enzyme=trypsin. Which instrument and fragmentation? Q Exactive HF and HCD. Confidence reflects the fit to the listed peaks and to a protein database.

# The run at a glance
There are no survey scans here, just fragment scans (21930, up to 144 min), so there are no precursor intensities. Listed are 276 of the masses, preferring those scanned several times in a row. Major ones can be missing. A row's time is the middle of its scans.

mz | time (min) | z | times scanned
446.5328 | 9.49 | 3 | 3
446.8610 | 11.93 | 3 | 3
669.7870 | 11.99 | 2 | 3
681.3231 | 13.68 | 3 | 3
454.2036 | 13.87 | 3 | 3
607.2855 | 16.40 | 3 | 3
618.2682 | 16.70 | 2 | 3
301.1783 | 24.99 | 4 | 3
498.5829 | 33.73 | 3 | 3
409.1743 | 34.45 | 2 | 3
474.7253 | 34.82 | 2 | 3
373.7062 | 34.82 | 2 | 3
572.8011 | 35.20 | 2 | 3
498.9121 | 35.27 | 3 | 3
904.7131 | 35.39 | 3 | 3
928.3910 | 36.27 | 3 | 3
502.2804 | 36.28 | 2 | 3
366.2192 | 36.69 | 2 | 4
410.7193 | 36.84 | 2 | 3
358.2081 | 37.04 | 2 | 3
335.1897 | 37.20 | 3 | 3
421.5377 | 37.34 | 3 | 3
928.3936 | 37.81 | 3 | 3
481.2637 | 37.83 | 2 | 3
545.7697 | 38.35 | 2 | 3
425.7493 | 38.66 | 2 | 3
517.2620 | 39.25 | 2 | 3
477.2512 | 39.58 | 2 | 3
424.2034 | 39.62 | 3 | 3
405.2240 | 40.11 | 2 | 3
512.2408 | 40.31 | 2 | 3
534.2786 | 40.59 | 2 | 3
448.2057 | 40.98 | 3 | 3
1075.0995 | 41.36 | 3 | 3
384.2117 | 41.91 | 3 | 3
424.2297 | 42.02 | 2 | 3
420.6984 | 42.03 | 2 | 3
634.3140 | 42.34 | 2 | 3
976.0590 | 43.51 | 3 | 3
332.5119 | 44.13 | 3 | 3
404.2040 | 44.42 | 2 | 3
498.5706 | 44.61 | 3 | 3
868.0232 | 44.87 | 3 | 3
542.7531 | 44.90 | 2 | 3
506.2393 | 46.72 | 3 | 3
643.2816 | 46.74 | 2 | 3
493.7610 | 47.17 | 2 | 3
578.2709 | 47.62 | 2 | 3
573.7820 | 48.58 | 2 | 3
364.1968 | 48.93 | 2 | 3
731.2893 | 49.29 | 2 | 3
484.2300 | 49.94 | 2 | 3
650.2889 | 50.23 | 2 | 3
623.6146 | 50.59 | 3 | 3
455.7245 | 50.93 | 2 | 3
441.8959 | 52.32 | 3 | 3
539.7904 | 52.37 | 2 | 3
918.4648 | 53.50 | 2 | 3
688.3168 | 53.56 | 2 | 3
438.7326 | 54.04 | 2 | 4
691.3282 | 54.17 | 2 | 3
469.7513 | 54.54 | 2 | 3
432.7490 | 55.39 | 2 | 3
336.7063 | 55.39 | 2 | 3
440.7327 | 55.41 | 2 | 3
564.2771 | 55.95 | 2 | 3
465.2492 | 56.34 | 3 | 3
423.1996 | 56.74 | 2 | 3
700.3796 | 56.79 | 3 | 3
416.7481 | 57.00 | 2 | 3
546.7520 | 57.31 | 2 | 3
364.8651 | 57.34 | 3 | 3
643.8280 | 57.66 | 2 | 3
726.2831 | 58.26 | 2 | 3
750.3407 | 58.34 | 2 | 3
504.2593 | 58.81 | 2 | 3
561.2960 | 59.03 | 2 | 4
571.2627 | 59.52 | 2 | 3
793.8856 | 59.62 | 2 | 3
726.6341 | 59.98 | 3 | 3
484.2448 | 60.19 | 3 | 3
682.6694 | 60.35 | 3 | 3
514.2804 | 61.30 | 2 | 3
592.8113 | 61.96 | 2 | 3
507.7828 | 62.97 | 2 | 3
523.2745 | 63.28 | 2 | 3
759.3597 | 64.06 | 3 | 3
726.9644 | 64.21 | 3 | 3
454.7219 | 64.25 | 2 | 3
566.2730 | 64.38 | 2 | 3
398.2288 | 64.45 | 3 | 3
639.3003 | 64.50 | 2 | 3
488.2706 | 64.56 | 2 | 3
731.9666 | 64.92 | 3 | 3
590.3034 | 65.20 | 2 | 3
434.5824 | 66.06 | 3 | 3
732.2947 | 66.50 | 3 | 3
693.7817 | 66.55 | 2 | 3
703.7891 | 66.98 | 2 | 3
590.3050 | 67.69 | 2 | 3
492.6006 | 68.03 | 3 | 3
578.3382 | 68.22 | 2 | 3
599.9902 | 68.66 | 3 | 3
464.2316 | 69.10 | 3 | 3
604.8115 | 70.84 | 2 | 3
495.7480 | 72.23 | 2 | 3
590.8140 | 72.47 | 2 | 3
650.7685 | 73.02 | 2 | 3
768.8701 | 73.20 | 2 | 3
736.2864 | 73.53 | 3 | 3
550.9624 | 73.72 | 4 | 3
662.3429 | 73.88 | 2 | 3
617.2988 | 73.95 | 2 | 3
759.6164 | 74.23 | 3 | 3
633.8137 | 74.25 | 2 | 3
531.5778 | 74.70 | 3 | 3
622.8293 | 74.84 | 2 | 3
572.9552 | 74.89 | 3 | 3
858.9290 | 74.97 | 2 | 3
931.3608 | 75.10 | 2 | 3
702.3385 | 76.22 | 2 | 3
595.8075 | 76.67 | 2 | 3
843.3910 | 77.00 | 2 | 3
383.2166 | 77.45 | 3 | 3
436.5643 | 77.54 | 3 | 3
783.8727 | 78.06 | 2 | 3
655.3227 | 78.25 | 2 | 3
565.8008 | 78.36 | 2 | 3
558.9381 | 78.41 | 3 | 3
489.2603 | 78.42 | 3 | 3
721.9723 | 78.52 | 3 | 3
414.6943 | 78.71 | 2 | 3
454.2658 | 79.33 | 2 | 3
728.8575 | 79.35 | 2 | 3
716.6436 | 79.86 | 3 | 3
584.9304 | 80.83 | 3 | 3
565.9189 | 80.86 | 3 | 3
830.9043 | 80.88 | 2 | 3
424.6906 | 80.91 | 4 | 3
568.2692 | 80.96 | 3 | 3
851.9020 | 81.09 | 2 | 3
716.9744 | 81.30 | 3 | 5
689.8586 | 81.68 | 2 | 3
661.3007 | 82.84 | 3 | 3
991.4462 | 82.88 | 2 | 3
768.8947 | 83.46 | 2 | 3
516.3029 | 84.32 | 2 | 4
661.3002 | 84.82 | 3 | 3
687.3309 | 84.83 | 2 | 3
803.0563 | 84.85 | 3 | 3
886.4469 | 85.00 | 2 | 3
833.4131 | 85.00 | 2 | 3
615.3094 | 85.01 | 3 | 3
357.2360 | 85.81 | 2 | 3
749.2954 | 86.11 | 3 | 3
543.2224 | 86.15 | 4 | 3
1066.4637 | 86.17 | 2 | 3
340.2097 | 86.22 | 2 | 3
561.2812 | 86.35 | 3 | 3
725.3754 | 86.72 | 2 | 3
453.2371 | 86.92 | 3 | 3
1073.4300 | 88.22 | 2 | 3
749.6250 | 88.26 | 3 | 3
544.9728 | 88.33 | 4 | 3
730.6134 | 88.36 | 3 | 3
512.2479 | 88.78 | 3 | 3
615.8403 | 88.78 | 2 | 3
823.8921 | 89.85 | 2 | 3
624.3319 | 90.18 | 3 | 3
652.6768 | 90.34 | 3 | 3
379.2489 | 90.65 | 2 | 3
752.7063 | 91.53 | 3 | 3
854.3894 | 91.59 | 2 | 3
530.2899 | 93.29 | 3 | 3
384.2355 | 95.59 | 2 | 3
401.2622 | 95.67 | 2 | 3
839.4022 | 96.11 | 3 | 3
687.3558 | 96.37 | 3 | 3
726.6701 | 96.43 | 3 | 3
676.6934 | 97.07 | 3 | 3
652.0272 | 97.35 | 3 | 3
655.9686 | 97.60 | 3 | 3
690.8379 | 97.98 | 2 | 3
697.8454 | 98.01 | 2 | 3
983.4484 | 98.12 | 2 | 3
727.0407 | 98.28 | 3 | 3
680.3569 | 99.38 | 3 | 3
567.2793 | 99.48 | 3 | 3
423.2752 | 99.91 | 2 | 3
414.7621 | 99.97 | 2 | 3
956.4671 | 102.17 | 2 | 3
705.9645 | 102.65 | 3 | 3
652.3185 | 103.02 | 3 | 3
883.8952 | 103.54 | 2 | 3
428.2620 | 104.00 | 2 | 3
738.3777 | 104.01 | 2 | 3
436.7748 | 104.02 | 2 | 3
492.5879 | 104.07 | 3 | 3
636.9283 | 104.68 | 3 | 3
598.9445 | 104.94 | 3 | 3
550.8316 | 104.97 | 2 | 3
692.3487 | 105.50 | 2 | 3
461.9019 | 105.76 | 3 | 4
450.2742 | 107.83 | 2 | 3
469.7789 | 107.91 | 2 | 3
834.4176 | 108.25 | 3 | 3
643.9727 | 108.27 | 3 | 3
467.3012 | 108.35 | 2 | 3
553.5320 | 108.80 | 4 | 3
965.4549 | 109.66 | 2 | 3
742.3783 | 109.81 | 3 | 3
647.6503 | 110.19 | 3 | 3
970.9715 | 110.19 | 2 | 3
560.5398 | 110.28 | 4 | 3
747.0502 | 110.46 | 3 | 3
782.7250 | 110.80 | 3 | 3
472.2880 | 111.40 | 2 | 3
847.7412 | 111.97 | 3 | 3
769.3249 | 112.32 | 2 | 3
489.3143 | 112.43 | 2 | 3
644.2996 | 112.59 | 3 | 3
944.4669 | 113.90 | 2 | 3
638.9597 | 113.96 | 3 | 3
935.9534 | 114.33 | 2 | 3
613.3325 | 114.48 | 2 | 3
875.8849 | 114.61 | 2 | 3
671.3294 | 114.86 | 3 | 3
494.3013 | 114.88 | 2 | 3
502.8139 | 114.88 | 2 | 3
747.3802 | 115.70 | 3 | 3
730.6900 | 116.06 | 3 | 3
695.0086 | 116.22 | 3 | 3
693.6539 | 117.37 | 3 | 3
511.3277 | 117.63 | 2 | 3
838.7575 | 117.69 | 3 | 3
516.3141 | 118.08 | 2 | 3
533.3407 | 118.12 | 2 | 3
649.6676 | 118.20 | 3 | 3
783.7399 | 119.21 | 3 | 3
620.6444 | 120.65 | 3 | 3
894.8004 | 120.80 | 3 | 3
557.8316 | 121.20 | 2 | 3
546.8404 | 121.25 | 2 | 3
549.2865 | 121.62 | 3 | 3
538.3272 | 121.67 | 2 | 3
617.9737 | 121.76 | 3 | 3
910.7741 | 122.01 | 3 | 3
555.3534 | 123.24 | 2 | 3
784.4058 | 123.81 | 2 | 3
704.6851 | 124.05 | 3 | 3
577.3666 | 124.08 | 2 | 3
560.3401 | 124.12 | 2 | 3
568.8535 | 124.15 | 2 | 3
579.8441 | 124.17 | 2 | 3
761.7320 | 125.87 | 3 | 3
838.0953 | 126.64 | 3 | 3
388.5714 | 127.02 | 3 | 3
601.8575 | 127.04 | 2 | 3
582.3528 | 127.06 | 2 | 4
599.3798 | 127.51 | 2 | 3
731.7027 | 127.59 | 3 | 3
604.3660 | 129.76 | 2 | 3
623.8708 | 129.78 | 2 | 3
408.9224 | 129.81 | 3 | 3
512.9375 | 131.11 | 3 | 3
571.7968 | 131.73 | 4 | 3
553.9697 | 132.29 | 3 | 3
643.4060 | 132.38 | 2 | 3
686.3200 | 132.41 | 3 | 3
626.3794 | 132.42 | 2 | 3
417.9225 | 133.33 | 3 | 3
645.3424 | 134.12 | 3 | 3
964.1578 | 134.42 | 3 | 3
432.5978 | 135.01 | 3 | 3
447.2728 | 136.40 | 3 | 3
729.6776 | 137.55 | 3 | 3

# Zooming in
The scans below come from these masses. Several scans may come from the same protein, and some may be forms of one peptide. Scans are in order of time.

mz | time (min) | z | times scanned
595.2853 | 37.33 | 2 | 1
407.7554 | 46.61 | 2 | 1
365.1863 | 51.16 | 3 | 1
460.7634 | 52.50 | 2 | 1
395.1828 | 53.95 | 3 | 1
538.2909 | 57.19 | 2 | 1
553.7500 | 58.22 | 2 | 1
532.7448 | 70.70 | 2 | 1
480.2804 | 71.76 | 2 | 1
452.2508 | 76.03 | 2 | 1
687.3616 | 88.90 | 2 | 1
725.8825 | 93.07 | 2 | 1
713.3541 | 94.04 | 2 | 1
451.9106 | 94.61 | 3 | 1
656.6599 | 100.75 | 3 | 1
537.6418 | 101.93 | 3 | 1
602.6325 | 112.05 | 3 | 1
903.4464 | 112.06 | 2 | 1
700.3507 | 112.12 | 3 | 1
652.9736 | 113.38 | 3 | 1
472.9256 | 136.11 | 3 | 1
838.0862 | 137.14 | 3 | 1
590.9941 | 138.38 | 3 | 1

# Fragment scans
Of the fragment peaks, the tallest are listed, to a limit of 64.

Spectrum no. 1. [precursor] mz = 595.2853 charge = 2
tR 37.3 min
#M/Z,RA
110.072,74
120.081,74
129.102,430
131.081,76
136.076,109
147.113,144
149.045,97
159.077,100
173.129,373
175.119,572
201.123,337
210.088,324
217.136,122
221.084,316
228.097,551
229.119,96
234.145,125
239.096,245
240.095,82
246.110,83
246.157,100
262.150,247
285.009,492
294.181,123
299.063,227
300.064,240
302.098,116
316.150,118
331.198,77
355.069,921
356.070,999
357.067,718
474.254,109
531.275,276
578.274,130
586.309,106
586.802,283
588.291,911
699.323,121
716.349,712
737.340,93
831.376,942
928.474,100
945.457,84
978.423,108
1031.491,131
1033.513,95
Assignment: ASSLDQGGPMAR (0.99)
Annotated peaks: a2 = 131.081 | b2 = 159.077 | y1 = 175.119 | b3-H2O = 228.097 | b3 = 246.110 | y2 = 246.157 | int. SLD = 316.150 | y4 = 474.254 | y5 = 531.275 | y6 = 588.291 | y7-NH3 = 699.323 | y7 = 716.349 | y8 = 831.376 | y10 = 1031.491

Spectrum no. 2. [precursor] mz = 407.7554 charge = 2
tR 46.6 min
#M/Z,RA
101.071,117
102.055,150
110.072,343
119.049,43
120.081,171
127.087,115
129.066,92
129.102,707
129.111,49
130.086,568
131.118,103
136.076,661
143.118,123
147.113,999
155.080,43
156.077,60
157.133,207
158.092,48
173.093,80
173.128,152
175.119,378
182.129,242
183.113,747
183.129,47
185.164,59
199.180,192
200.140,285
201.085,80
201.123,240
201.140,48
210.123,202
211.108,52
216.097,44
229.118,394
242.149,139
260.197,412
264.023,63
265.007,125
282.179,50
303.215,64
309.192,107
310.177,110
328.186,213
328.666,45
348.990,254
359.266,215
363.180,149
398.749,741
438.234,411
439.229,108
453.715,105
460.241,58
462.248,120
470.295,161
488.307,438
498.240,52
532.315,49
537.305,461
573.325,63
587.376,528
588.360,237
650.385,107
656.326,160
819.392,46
Assignment: QVVEVIK (0.98)
Annotated peaks: a1 = 101.071 | imm E = 102.055 | y1-H2O = 129.102 | y1-NH3 = 130.086 | y1 = 147.113 | a2 = 200.140 | int. VE-CO = 201.123 | b2-H2O = 210.123 | b2-NH3 = 211.108 | int. VE = 229.118 | y2 = 260.197 | b3-H2O = 309.192 | b3-NH3 = 310.177 | int. VVE = 328.186 | y3 = 359.266 | precursor-H2O^2 = 398.749 | b4-H2O = 438.234 | y4-H2O = 470.295 | y4 = 488.307 | b5-H2O = 537.305 | y5 = 587.376 | b6-H2O = 650.385

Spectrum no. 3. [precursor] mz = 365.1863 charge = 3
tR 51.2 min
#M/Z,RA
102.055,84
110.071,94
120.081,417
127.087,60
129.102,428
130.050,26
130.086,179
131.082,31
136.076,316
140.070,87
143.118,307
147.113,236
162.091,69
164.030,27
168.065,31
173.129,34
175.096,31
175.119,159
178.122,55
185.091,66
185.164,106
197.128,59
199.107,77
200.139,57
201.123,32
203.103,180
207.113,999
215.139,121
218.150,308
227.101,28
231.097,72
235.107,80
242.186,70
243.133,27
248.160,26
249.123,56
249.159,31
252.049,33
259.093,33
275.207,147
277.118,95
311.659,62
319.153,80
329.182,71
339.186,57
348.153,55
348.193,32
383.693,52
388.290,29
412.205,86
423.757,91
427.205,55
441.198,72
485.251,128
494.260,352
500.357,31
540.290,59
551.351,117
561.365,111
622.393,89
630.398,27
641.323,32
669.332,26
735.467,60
Assignment: VLSDGHFYR (0.70)
Annotated peaks: imm H = 110.071 | imm F = 120.081 | imm Y = 136.076 | y1 = 175.119 | a2 = 185.164 | y4^2 = 311.659 | y7^2 = 441.198 | y3 = 485.251

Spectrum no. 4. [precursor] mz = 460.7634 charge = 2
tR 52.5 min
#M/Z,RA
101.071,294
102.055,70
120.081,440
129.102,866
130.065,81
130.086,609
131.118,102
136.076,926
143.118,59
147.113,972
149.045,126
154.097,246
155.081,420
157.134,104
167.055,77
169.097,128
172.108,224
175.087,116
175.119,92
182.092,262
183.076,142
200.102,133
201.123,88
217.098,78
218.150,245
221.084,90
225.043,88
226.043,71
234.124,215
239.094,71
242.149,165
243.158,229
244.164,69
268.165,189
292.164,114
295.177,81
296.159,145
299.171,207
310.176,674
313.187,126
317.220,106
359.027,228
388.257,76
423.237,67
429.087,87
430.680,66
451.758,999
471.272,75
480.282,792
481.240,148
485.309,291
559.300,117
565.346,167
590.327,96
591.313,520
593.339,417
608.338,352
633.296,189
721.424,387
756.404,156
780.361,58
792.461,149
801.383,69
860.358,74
Assignment: QALQGLYK (0.99)
Annotated peaks: a1 = 101.071 | y1-H2O = 129.102 | y1-NH3 = 130.086 | imm Y = 136.076 | y1 = 147.113 | a2 = 172.108 | b2-H2O = 182.092 | b2-NH3 = 183.076 | b2 = 200.102 | int. LQ = 242.149 | y2-H2O = 292.164 | b3-H2O = 295.177 | b3-NH3 = 296.159 | int. LQG = 299.171 | y2 = 310.176 | b3 = 313.187 | b4-H2O = 423.237 | precursor-H2O^2 = 451.758 | y4 = 480.282 | b5-NH3 = 481.240 | y5-NH3 = 591.313 | b6-H2O = 593.339 | y5 = 608.338 | y6 = 721.424 | b7-H2O = 756.404 | y7 = 792.461

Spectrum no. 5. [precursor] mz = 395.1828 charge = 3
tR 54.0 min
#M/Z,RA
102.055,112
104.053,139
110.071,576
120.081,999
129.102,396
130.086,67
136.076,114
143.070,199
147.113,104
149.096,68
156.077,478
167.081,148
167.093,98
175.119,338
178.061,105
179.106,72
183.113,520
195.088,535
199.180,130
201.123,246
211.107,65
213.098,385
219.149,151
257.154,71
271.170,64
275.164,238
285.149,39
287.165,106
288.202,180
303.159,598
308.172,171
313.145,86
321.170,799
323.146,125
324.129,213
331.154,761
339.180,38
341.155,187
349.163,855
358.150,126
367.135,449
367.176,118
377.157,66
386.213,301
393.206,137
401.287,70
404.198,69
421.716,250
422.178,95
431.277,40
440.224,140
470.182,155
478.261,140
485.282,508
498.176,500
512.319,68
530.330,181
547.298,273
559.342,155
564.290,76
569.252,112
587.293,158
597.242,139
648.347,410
Assignment: HGGDMVFVQGH (0.99)
Annotated peaks: imm M = 104.053 | imm H = 110.071 | imm F = 120.081 | y1 = 156.077 | a2 = 167.093 | b2 = 195.088 | y2 = 213.098 | y3-H2O = 323.146 | y3-NH3 = 324.129 | y3 = 341.155 | b4 = 367.135 | y4 = 440.224 | a5 = 470.182 | b5 = 498.176 | a6 = 569.252 | y5 = 587.293 | b6 = 597.242

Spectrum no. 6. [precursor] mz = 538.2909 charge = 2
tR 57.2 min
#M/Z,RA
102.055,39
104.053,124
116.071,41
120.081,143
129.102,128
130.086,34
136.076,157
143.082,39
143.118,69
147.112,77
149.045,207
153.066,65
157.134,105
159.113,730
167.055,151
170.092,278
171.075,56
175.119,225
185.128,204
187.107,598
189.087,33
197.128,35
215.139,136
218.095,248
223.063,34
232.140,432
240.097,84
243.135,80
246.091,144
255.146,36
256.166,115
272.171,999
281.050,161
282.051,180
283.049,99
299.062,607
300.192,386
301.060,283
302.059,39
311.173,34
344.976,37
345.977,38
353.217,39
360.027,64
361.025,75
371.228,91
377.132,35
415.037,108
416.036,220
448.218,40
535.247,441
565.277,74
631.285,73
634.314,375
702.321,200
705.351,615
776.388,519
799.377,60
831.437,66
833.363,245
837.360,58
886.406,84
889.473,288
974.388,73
Assignment: SVLAAVSTDGR (0.99)
Annotated peaks: int. AA = 143.082 | int. LA-CO = 157.134 | a2 = 159.113 | int. ST-H2O = 171.075 | y1 = 175.119 | int. LA = 185.128 | b2 = 187.107 | int. ST = 189.087 | y2 = 232.140 | int. LAA = 256.166 | b3 = 300.192 | b4-H2O = 353.217 | b4 = 371.228 | y4 = 448.218 | y5 = 535.247 | y6 = 634.314 | y7 = 705.351 | y8 = 776.388 | y9 = 889.473

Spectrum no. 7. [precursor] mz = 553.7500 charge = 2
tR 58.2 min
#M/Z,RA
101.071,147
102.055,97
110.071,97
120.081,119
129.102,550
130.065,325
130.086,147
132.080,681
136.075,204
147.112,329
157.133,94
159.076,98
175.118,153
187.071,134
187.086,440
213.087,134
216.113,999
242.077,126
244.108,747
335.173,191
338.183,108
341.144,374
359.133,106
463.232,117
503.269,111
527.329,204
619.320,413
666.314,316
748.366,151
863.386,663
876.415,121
Assignment: GWDEGVQGMK (0.99)
Annotated peaks: imm Q = 101.071 | imm E = 102.055 | y1-H2O = 129.102 | y1-NH3 = 130.086 | y1 = 147.112 | int. EG-CO = 159.076 | int. EG = 187.071 | a2 = 216.113 | b2 = 244.108 | y3 = 335.173 | b3 = 359.133 | y4 = 463.232 | y6 = 619.320 | y7 = 748.366 | y8 = 863.386

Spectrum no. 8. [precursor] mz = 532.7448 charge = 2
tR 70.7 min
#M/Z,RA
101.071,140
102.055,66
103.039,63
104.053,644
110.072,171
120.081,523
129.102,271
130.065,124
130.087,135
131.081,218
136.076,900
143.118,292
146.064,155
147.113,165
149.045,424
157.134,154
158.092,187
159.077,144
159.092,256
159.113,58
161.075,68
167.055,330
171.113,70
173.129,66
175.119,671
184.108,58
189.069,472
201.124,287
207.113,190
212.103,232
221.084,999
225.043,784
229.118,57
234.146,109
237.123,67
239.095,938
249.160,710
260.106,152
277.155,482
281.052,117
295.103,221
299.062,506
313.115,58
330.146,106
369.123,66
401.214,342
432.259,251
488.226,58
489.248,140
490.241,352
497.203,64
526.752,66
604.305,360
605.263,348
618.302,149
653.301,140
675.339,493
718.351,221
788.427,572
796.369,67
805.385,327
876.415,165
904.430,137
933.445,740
Assignment: MGASIDWER (0.99)
Annotated peaks: imm E = 102.055 | imm M = 104.053 | y1-NH3 = 158.092 | imm W = 159.092 | a2 = 161.075 | y1 = 175.119 | b2 = 189.069 | b3 = 260.106 | y3 = 490.241 | y4 = 605.263 | y5 = 718.351 | y6 = 805.385 | y7 = 876.415 | y8 = 933.445

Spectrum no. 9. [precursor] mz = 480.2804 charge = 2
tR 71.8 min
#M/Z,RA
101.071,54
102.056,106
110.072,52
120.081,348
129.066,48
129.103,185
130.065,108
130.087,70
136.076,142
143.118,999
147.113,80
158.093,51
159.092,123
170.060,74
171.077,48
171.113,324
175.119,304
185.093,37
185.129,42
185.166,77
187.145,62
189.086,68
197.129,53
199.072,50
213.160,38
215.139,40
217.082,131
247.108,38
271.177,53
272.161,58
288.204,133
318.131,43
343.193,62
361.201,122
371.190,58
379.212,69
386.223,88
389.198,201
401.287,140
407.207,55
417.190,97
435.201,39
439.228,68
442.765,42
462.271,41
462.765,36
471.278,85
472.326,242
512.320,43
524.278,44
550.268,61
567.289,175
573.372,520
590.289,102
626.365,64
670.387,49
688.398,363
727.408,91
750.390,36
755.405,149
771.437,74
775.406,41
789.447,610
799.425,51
Assignment: GLTDTAIIR (0.99)
Annotated peaks: a2 = 143.118 | y1-NH3 = 158.093 | b2 = 171.113 | y1 = 175.119 | int. AI = 185.129 | int. LT-CO = 187.145 | int. TD-CO = 189.086 | int. LT-H2O = 197.129 | int. TD-H2O = 199.072 | int. LT = 215.139 | int. TD = 217.082 | y2-NH3 = 271.177 | b3 = 272.161 | y2 = 288.204 | int. TDT = 318.131 | y7-H2O^2 = 386.223 | y3 = 401.287 | y8-H2O^2 = 442.765 | precursor-H2O^2 = 471.278 | y4 = 472.326 | y5 = 573.372 | y6-H2O = 670.387 | y6 = 688.398 | y7-H2O = 771.437 | y7 = 789.447

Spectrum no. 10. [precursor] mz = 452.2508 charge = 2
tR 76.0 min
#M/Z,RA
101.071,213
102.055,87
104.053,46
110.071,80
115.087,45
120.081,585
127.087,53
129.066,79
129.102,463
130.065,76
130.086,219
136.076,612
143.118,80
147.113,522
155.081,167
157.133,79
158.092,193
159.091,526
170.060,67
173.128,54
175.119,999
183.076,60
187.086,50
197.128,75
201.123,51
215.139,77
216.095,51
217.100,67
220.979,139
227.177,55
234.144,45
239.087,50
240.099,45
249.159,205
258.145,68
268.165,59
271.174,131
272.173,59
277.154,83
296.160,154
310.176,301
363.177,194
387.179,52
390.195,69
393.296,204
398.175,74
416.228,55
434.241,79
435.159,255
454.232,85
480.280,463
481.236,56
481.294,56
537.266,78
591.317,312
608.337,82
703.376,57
Relative to scan 4, this peptide measures about 17.03 Da lighter. Recurring here: scan 4's y1, y2, y4 and y5. Moved by the same mass: that scan's b2 to 183.076, b3 to 296.160.
Assignment: [Gln->pyro-Glu]-QALQGLYK (0.99)
Annotated peaks: imm Q = 101.071 | y1-H2O = 129.102 | y1-NH3 = 130.086 | imm Y = 136.076 | y1 = 147.113 | a2 = 155.081 | b2 = 183.076 | a3 = 268.165 | b3 = 296.160 | y2 = 310.176 | y4 = 480.280 | b5 = 481.236 | y5-NH3 = 591.317 | y5 = 608.337

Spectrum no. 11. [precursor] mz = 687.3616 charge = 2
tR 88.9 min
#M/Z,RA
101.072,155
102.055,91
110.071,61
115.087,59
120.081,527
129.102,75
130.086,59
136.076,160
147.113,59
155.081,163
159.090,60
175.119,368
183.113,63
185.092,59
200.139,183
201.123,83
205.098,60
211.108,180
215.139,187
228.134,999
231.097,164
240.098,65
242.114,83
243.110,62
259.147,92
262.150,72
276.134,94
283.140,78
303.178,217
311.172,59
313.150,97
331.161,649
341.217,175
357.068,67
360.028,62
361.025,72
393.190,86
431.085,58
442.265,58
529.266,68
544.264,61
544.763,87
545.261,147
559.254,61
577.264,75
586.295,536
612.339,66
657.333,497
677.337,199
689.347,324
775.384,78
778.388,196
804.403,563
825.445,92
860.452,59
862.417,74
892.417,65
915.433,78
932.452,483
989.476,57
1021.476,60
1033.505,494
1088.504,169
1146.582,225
Assignment: INLTQFAGPEQR (0.99)
Annotated peaks: imm Q = 101.072 | imm E = 102.055 | imm F = 120.081 | int. GP = 155.081 | y1 = 175.119 | a2 = 200.139 | b2-NH3 = 211.108 | int. LT = 215.139 | b2 = 228.134 | int. QF = 276.134 | y2 = 303.178 | b3 = 341.217 | b4 = 442.265 | y4 = 529.266 | y5 = 586.295 | y6 = 657.333 | y7 = 804.403 | y8-NH3 = 915.433 | y8 = 932.452 | y9 = 1033.505 | y10 = 1146.582

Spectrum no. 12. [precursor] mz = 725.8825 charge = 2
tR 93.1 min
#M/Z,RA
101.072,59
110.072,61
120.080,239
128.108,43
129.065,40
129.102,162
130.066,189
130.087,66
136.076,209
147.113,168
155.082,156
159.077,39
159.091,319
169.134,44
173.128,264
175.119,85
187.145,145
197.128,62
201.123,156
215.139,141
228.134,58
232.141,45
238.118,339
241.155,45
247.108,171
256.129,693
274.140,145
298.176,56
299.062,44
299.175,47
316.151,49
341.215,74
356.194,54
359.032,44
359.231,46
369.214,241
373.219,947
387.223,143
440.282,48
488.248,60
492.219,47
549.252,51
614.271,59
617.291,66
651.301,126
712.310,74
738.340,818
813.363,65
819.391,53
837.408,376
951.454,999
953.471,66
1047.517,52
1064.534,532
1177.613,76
Assignment: ATTLLNVSYDPTR (0.99)
Annotated peaks: imm Y = 136.076 | b2-H2O = 155.082 | y1 = 175.119 | int. TL-CO = 187.145 | int. TL-H2O = 197.128 | int. TL = 215.139 | int. LN = 228.134 | b3-H2O = 256.129 | b3 = 274.140 | int. LLN = 341.215 | y3-NH3 = 356.194 | a4 = 359.231 | b4-H2O = 369.214 | y3 = 373.219 | b4 = 387.223 | y4 = 488.248 | y5 = 651.301 | y6 = 738.340 | y7-H2O = 819.391 | y7 = 837.408 | y8 = 951.454 | y9-NH3 = 1047.517 | y9 = 1064.534 | y10 = 1177.613

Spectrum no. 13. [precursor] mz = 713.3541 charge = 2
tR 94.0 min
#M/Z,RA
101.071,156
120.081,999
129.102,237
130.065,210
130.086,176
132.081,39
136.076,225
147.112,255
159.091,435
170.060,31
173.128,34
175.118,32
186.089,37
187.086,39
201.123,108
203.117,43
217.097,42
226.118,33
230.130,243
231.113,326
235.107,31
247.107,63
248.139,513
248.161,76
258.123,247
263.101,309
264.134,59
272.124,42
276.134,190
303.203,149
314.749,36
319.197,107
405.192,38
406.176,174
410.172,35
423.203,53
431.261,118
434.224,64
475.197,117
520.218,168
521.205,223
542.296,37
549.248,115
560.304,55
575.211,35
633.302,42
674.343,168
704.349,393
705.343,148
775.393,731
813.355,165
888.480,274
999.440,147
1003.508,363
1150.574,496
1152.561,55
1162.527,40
Assignment: QFFDITNEQGVK (0.99)
Annotated peaks: a1 = 101.071 | imm F = 120.081 | y1-H2O = 129.102 | y1-NH3 = 130.086 | y1 = 147.112 | int. QG = 186.089 | int. FD-CO = 235.107 | a2 = 248.139 | b2-H2O = 258.123 | int. FD = 263.101 | b2 = 276.134 | y3 = 303.203 | b3-H2O = 405.192 | b3-NH3 = 406.176 | int. FFD = 410.172 | b3 = 423.203 | y4 = 431.261 | b4-H2O = 520.218 | b4-NH3 = 521.205 | y5-H2O = 542.296 | y5 = 560.304 | b5-H2O = 633.302 | y6 = 674.343 | precursor-H2O^2 = 704.349 | y7 = 775.393 | y8 = 888.480 | y9 = 1003.508 | y10 = 1150.574 | b10-H2O = 1162.527

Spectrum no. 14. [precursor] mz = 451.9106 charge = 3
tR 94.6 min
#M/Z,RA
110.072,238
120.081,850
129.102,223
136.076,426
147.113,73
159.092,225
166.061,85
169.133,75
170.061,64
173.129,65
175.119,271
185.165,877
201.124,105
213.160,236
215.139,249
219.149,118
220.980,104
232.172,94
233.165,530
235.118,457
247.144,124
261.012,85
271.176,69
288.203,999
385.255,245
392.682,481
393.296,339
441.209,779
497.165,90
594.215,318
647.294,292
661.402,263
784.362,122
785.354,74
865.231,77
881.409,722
Assignment: IVFLPHEDDLR (0.99)
Annotated peaks: imm H = 110.072 | imm F = 120.081 | y1 = 175.119 | a2 = 185.165 | b2 = 213.160 | int. VF-CO = 219.149 | int. PH = 235.118 | int. VF = 247.144 | y2-NH3 = 271.176 | y2 = 288.203 | y6^2 = 392.682 | y7^2 = 441.209 | int. HEDD = 497.165 | int. PHEDD = 594.215 | y5 = 647.294 | y6 = 784.362 | y7 = 881.409

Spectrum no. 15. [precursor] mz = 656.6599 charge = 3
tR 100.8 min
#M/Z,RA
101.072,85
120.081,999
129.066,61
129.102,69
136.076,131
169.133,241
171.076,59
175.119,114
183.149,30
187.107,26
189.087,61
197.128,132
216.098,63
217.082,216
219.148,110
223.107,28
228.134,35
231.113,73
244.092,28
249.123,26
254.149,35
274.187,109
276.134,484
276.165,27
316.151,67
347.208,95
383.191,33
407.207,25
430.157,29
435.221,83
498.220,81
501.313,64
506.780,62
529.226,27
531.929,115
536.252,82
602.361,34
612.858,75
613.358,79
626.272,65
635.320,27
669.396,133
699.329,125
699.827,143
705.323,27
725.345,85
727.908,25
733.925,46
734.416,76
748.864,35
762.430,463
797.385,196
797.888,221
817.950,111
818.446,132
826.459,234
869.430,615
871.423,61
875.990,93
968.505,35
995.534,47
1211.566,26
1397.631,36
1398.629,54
Assignment: AGFVPVGEDQVPHVEMTR (0.99)
Annotated peaks: a2 = 101.072 | imm F = 120.081 | b2 = 129.066 | int. VP-CO = 169.133 | y1 = 175.119 | int. VP = 197.128 | int. DQ-CO = 216.098 | int. QV = 228.134 | int. DQ = 244.092 | int. PVG = 254.149 | b3 = 276.134 | y2 = 276.165 | int. PVGE = 383.191 | y3 = 407.207 | int. GEDQ = 430.157 | y7^2 = 435.221 | int. PVGED = 498.220 | y4 = 536.252 | y5 = 635.320 | y12^2 = 699.329 | y12^2 iso1 = 699.827 | y13^2 = 748.864 | y14^2 = 797.385 | y14^2 iso1 = 797.888 | y7 = 869.430 | y8 = 968.505 | y10 = 1211.566 | y12 = 1397.631 | y12 iso1 = 1398.629

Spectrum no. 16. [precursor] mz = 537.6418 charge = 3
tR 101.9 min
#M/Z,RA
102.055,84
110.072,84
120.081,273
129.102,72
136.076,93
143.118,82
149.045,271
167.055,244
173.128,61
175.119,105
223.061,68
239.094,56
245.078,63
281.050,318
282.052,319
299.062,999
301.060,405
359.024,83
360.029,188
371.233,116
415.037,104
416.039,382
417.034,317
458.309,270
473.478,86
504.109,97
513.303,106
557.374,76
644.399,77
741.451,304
Assignment: DKGIVLDEPSVVAIR (0.90)
Annotated peaks: imm E = 102.055 | y1 = 175.119 | y7^2 = 371.233 | y4 = 458.309 | b5 = 513.303 | y5 = 557.374 | y6 = 644.399 | y7 = 741.451

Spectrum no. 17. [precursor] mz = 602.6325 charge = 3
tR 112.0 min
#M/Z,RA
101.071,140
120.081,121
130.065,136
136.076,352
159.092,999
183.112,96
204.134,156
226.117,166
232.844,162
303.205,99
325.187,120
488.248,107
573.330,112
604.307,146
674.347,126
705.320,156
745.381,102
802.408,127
Assignment: YNNVVDIWGAAGDQVGK (0.90)
Annotated peaks: imm Q = 101.071 | imm Y = 136.076 | imm W = 159.092 | y2 = 204.134 | y3 = 303.205 | y7 = 674.347 | b6 = 705.320 | y8 = 745.381 | y9 = 802.408

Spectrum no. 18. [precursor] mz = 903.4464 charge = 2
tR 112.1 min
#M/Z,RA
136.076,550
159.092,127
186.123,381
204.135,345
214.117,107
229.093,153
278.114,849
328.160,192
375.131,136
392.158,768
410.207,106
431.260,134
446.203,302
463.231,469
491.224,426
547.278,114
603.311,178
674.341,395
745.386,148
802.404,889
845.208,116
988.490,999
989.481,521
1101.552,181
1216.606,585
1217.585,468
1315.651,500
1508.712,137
Same neutral mass as scan 17, in a different charge state and at about the same time. The peaks in common include that scan's y2, y7, y8 and y9.
Assignment: YNNVVDIWGAAGDQVGK (0.99)
Annotated peaks: imm Y = 136.076 | imm W = 159.092 | y2-H2O = 186.123 | y2 = 204.135 | int. NV = 214.117 | int. NN = 229.093 | b2 = 278.114 | int. NNV = 328.160 | b3-NH3 = 375.131 | b3 = 392.158 | y4 = 431.260 | a4 = 463.231 | b4 = 491.224 | y6 = 603.311 | y7 = 674.341 | y8 = 745.386 | y9 = 802.404 | y10 = 988.490 | y11 = 1101.552 | y12 = 1216.606 | y13 = 1315.651

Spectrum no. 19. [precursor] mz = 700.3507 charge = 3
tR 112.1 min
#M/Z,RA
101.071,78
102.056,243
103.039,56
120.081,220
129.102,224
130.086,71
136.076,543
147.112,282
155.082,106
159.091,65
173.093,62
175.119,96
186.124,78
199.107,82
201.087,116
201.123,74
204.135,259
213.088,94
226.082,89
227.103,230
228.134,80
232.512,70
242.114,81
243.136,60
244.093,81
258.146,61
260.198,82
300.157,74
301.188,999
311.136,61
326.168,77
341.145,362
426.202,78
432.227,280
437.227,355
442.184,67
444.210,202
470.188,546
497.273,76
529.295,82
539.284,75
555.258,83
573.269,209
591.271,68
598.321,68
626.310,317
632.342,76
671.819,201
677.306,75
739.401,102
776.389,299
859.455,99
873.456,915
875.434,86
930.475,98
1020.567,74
Assignment: SGLGELSIPENEPGSSIMPGK (0.99)
Annotated peaks: imm E = 102.056 | y1-H2O = 129.102 | y1-NH3 = 130.086 | y1 = 147.112 | int. PG = 155.082 | y2-H2O = 186.124 | int. PE-CO = 199.107 | int. LS = 201.123 | y2 = 204.135 | int. EN-H2O = 226.082 | int. PE = 227.103 | int. GLG = 228.134 | int. PGS = 242.114 | int. EL = 243.136 | int. EN = 244.093 | b3 = 258.146 | int. LGE = 300.157 | y3 = 301.188 | int. PEN = 341.145 | b5-H2O = 426.202 | y4 = 432.227 | y9^2 = 437.227 | b5 = 444.210 | int. PENE = 470.188 | b6-H2O = 539.284 | int. PGSSIM = 573.269 | b7-H2O = 626.310 | y6 = 632.342 | y13^2 = 671.819 | b8-H2O = 739.401 | y8 = 776.389 | y9 = 873.456

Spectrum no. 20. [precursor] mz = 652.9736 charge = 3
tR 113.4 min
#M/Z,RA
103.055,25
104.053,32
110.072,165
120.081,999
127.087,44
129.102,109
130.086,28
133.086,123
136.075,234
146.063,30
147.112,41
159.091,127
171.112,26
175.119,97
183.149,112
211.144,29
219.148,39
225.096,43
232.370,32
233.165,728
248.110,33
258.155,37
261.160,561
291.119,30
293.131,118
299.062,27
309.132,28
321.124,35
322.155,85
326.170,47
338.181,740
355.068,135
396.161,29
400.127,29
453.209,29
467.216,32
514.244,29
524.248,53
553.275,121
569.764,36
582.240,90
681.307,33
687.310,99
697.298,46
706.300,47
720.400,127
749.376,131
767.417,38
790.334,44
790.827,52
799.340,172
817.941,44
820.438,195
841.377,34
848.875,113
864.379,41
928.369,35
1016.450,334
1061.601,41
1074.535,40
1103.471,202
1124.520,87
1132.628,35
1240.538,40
Assignment: LFVWGNHSPTMYADYR (0.99)
Annotated peaks: imm M = 104.053 | imm H = 110.072 | imm F = 120.081 | imm Y = 136.075 | imm W = 159.091 | y1 = 175.119 | int. HS = 225.096 | a2 = 233.165 | b2 = 261.160 | int. GNH = 309.132 | y2 = 338.181 | int. TMY = 396.161 | y3 = 453.209 | y4 = 524.248 | y5 = 687.310 | y12-H2O^2 = 697.298 | y12^2 = 706.300 | y13-H2O^2 = 790.334 | y13-NH3^2 = 790.827 | y13^2 = 799.340 | y14^2 = 848.875 | y8 = 1016.450 | y9 = 1103.471 | y10 = 1240.538

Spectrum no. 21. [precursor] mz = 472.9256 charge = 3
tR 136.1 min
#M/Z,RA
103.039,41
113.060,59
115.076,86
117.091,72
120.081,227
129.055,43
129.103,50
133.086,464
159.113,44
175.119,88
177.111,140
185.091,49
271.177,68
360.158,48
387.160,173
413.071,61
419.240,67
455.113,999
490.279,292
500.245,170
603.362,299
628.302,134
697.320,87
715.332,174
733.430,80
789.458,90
Assignment: RDDLQAVIAM[Oxidation]LR (0.80)
Annotated peaks: y1 = 175.119 | y2-NH3 = 271.177 | b3 = 387.160 | b4 = 500.245 | b5 = 628.302 | y7 = 789.458

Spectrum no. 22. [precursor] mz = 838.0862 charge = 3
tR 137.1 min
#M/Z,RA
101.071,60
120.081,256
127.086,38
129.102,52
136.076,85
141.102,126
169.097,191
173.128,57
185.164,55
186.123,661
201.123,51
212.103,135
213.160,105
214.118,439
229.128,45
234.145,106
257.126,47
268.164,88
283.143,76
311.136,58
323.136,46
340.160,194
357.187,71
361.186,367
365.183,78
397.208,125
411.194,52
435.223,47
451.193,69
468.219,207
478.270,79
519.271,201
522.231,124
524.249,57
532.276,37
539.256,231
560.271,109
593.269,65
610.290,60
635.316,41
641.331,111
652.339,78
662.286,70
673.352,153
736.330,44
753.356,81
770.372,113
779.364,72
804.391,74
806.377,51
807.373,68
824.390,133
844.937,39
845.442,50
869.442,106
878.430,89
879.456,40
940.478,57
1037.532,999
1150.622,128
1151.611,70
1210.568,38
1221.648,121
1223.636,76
Assignment: NVFYTGAAPNQQAIPAVEYLMSK (0.99)
Annotated peaks: imm Q = 101.071 | imm F = 120.081 | y1-H2O = 129.102 | imm Y = 136.076 | int. AP-CO = 141.102 | int. AP = 169.097 | a2 = 186.123 | int. PN = 212.103 | b2 = 214.118 | int. QQ-CO = 229.128 | y2 = 234.145 | int. QQ = 257.126 | int. PAV = 268.164 | int. FY-CO = 283.143 | int. FY = 311.136 | int. PNQ = 340.160 | b3 = 361.186 | y3 = 365.183 | int. PAVE = 397.208 | int. APNQ = 411.194 | y7^2 = 435.223 | int. PNQQ = 468.219 | y4 = 478.270 | y9^2 = 519.271 | b4 = 524.249 | int. PNQQA = 539.256 | int. PAVEY = 560.271 | y5 = 641.331 | int. PNQQAI = 652.339 | int. PAVEYL = 673.352 | b7-NH3 = 736.330 | b7 = 753.356 | y6 = 770.372 | b8-H2O = 806.377 | b8-NH3 = 807.373 | b8 = 824.390 | y15^2 = 844.937 | y15^2 iso1 = 845.442 | y7 = 869.442 | y8 = 940.478 | y9 = 1037.532 | y10 = 1150.622 | y11 = 1221.648

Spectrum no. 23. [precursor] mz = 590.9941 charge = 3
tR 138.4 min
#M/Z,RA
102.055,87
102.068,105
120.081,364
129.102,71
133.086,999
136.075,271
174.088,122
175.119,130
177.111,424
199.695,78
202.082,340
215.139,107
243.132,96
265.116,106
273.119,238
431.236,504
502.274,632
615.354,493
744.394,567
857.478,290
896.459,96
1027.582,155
Assignment: NSAVASTIGLLELAAQGR (0.99)
Annotated peaks: imm E = 102.055 | a2 = 174.088 | y1 = 175.119 | b2 = 202.082 | int. TI = 215.139 | int. LE = 243.132 | b3 = 273.119 | y4 = 431.236 | y5 = 502.274 | y6 = 615.354 | b8 = 744.394 | y8 = 857.478 | b11 = 1027.582

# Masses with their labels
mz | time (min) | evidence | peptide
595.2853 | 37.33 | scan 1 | ASSLDQGGPMAR
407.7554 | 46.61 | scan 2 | QVVEVIK
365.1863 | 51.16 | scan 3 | VLSDGHFYR (uncertain)
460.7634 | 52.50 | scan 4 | QALQGLYK
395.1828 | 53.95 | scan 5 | HGGDMVFVQGH
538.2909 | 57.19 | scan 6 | SVLAAVSTDGR
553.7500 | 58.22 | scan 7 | GWDEGVQGMK
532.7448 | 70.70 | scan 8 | MGASIDWER
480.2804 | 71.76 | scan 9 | GLTDTAIIR
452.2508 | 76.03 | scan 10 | [Gln->pyro-Glu]-QALQGLYK
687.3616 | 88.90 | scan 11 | INLTQFAGPEQR
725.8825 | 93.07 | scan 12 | ATTLLNVSYDPTR
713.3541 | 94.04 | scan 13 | QFFDITNEQGVK
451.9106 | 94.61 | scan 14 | IVFLPHEDDLR
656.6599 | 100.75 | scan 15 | AGFVPVGEDQVPHVEMTR
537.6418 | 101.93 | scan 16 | DKGIVLDEPSVVAIR
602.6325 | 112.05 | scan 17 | YNNVVDIWGAAGDQVGK
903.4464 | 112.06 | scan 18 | YNNVVDIWGAAGDQVGK
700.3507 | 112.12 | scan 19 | SGLGELSIPENEPGSSIMPGK
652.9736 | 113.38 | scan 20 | LFVWGNHSPTMYADYR
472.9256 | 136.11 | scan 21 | RDDLQAVIAM[Oxidation]LR (uncertain)
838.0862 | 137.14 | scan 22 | NVFYTGAAPNQQAIPAVEYLMSK
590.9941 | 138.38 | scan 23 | NSAVASTIGLLELAAQGR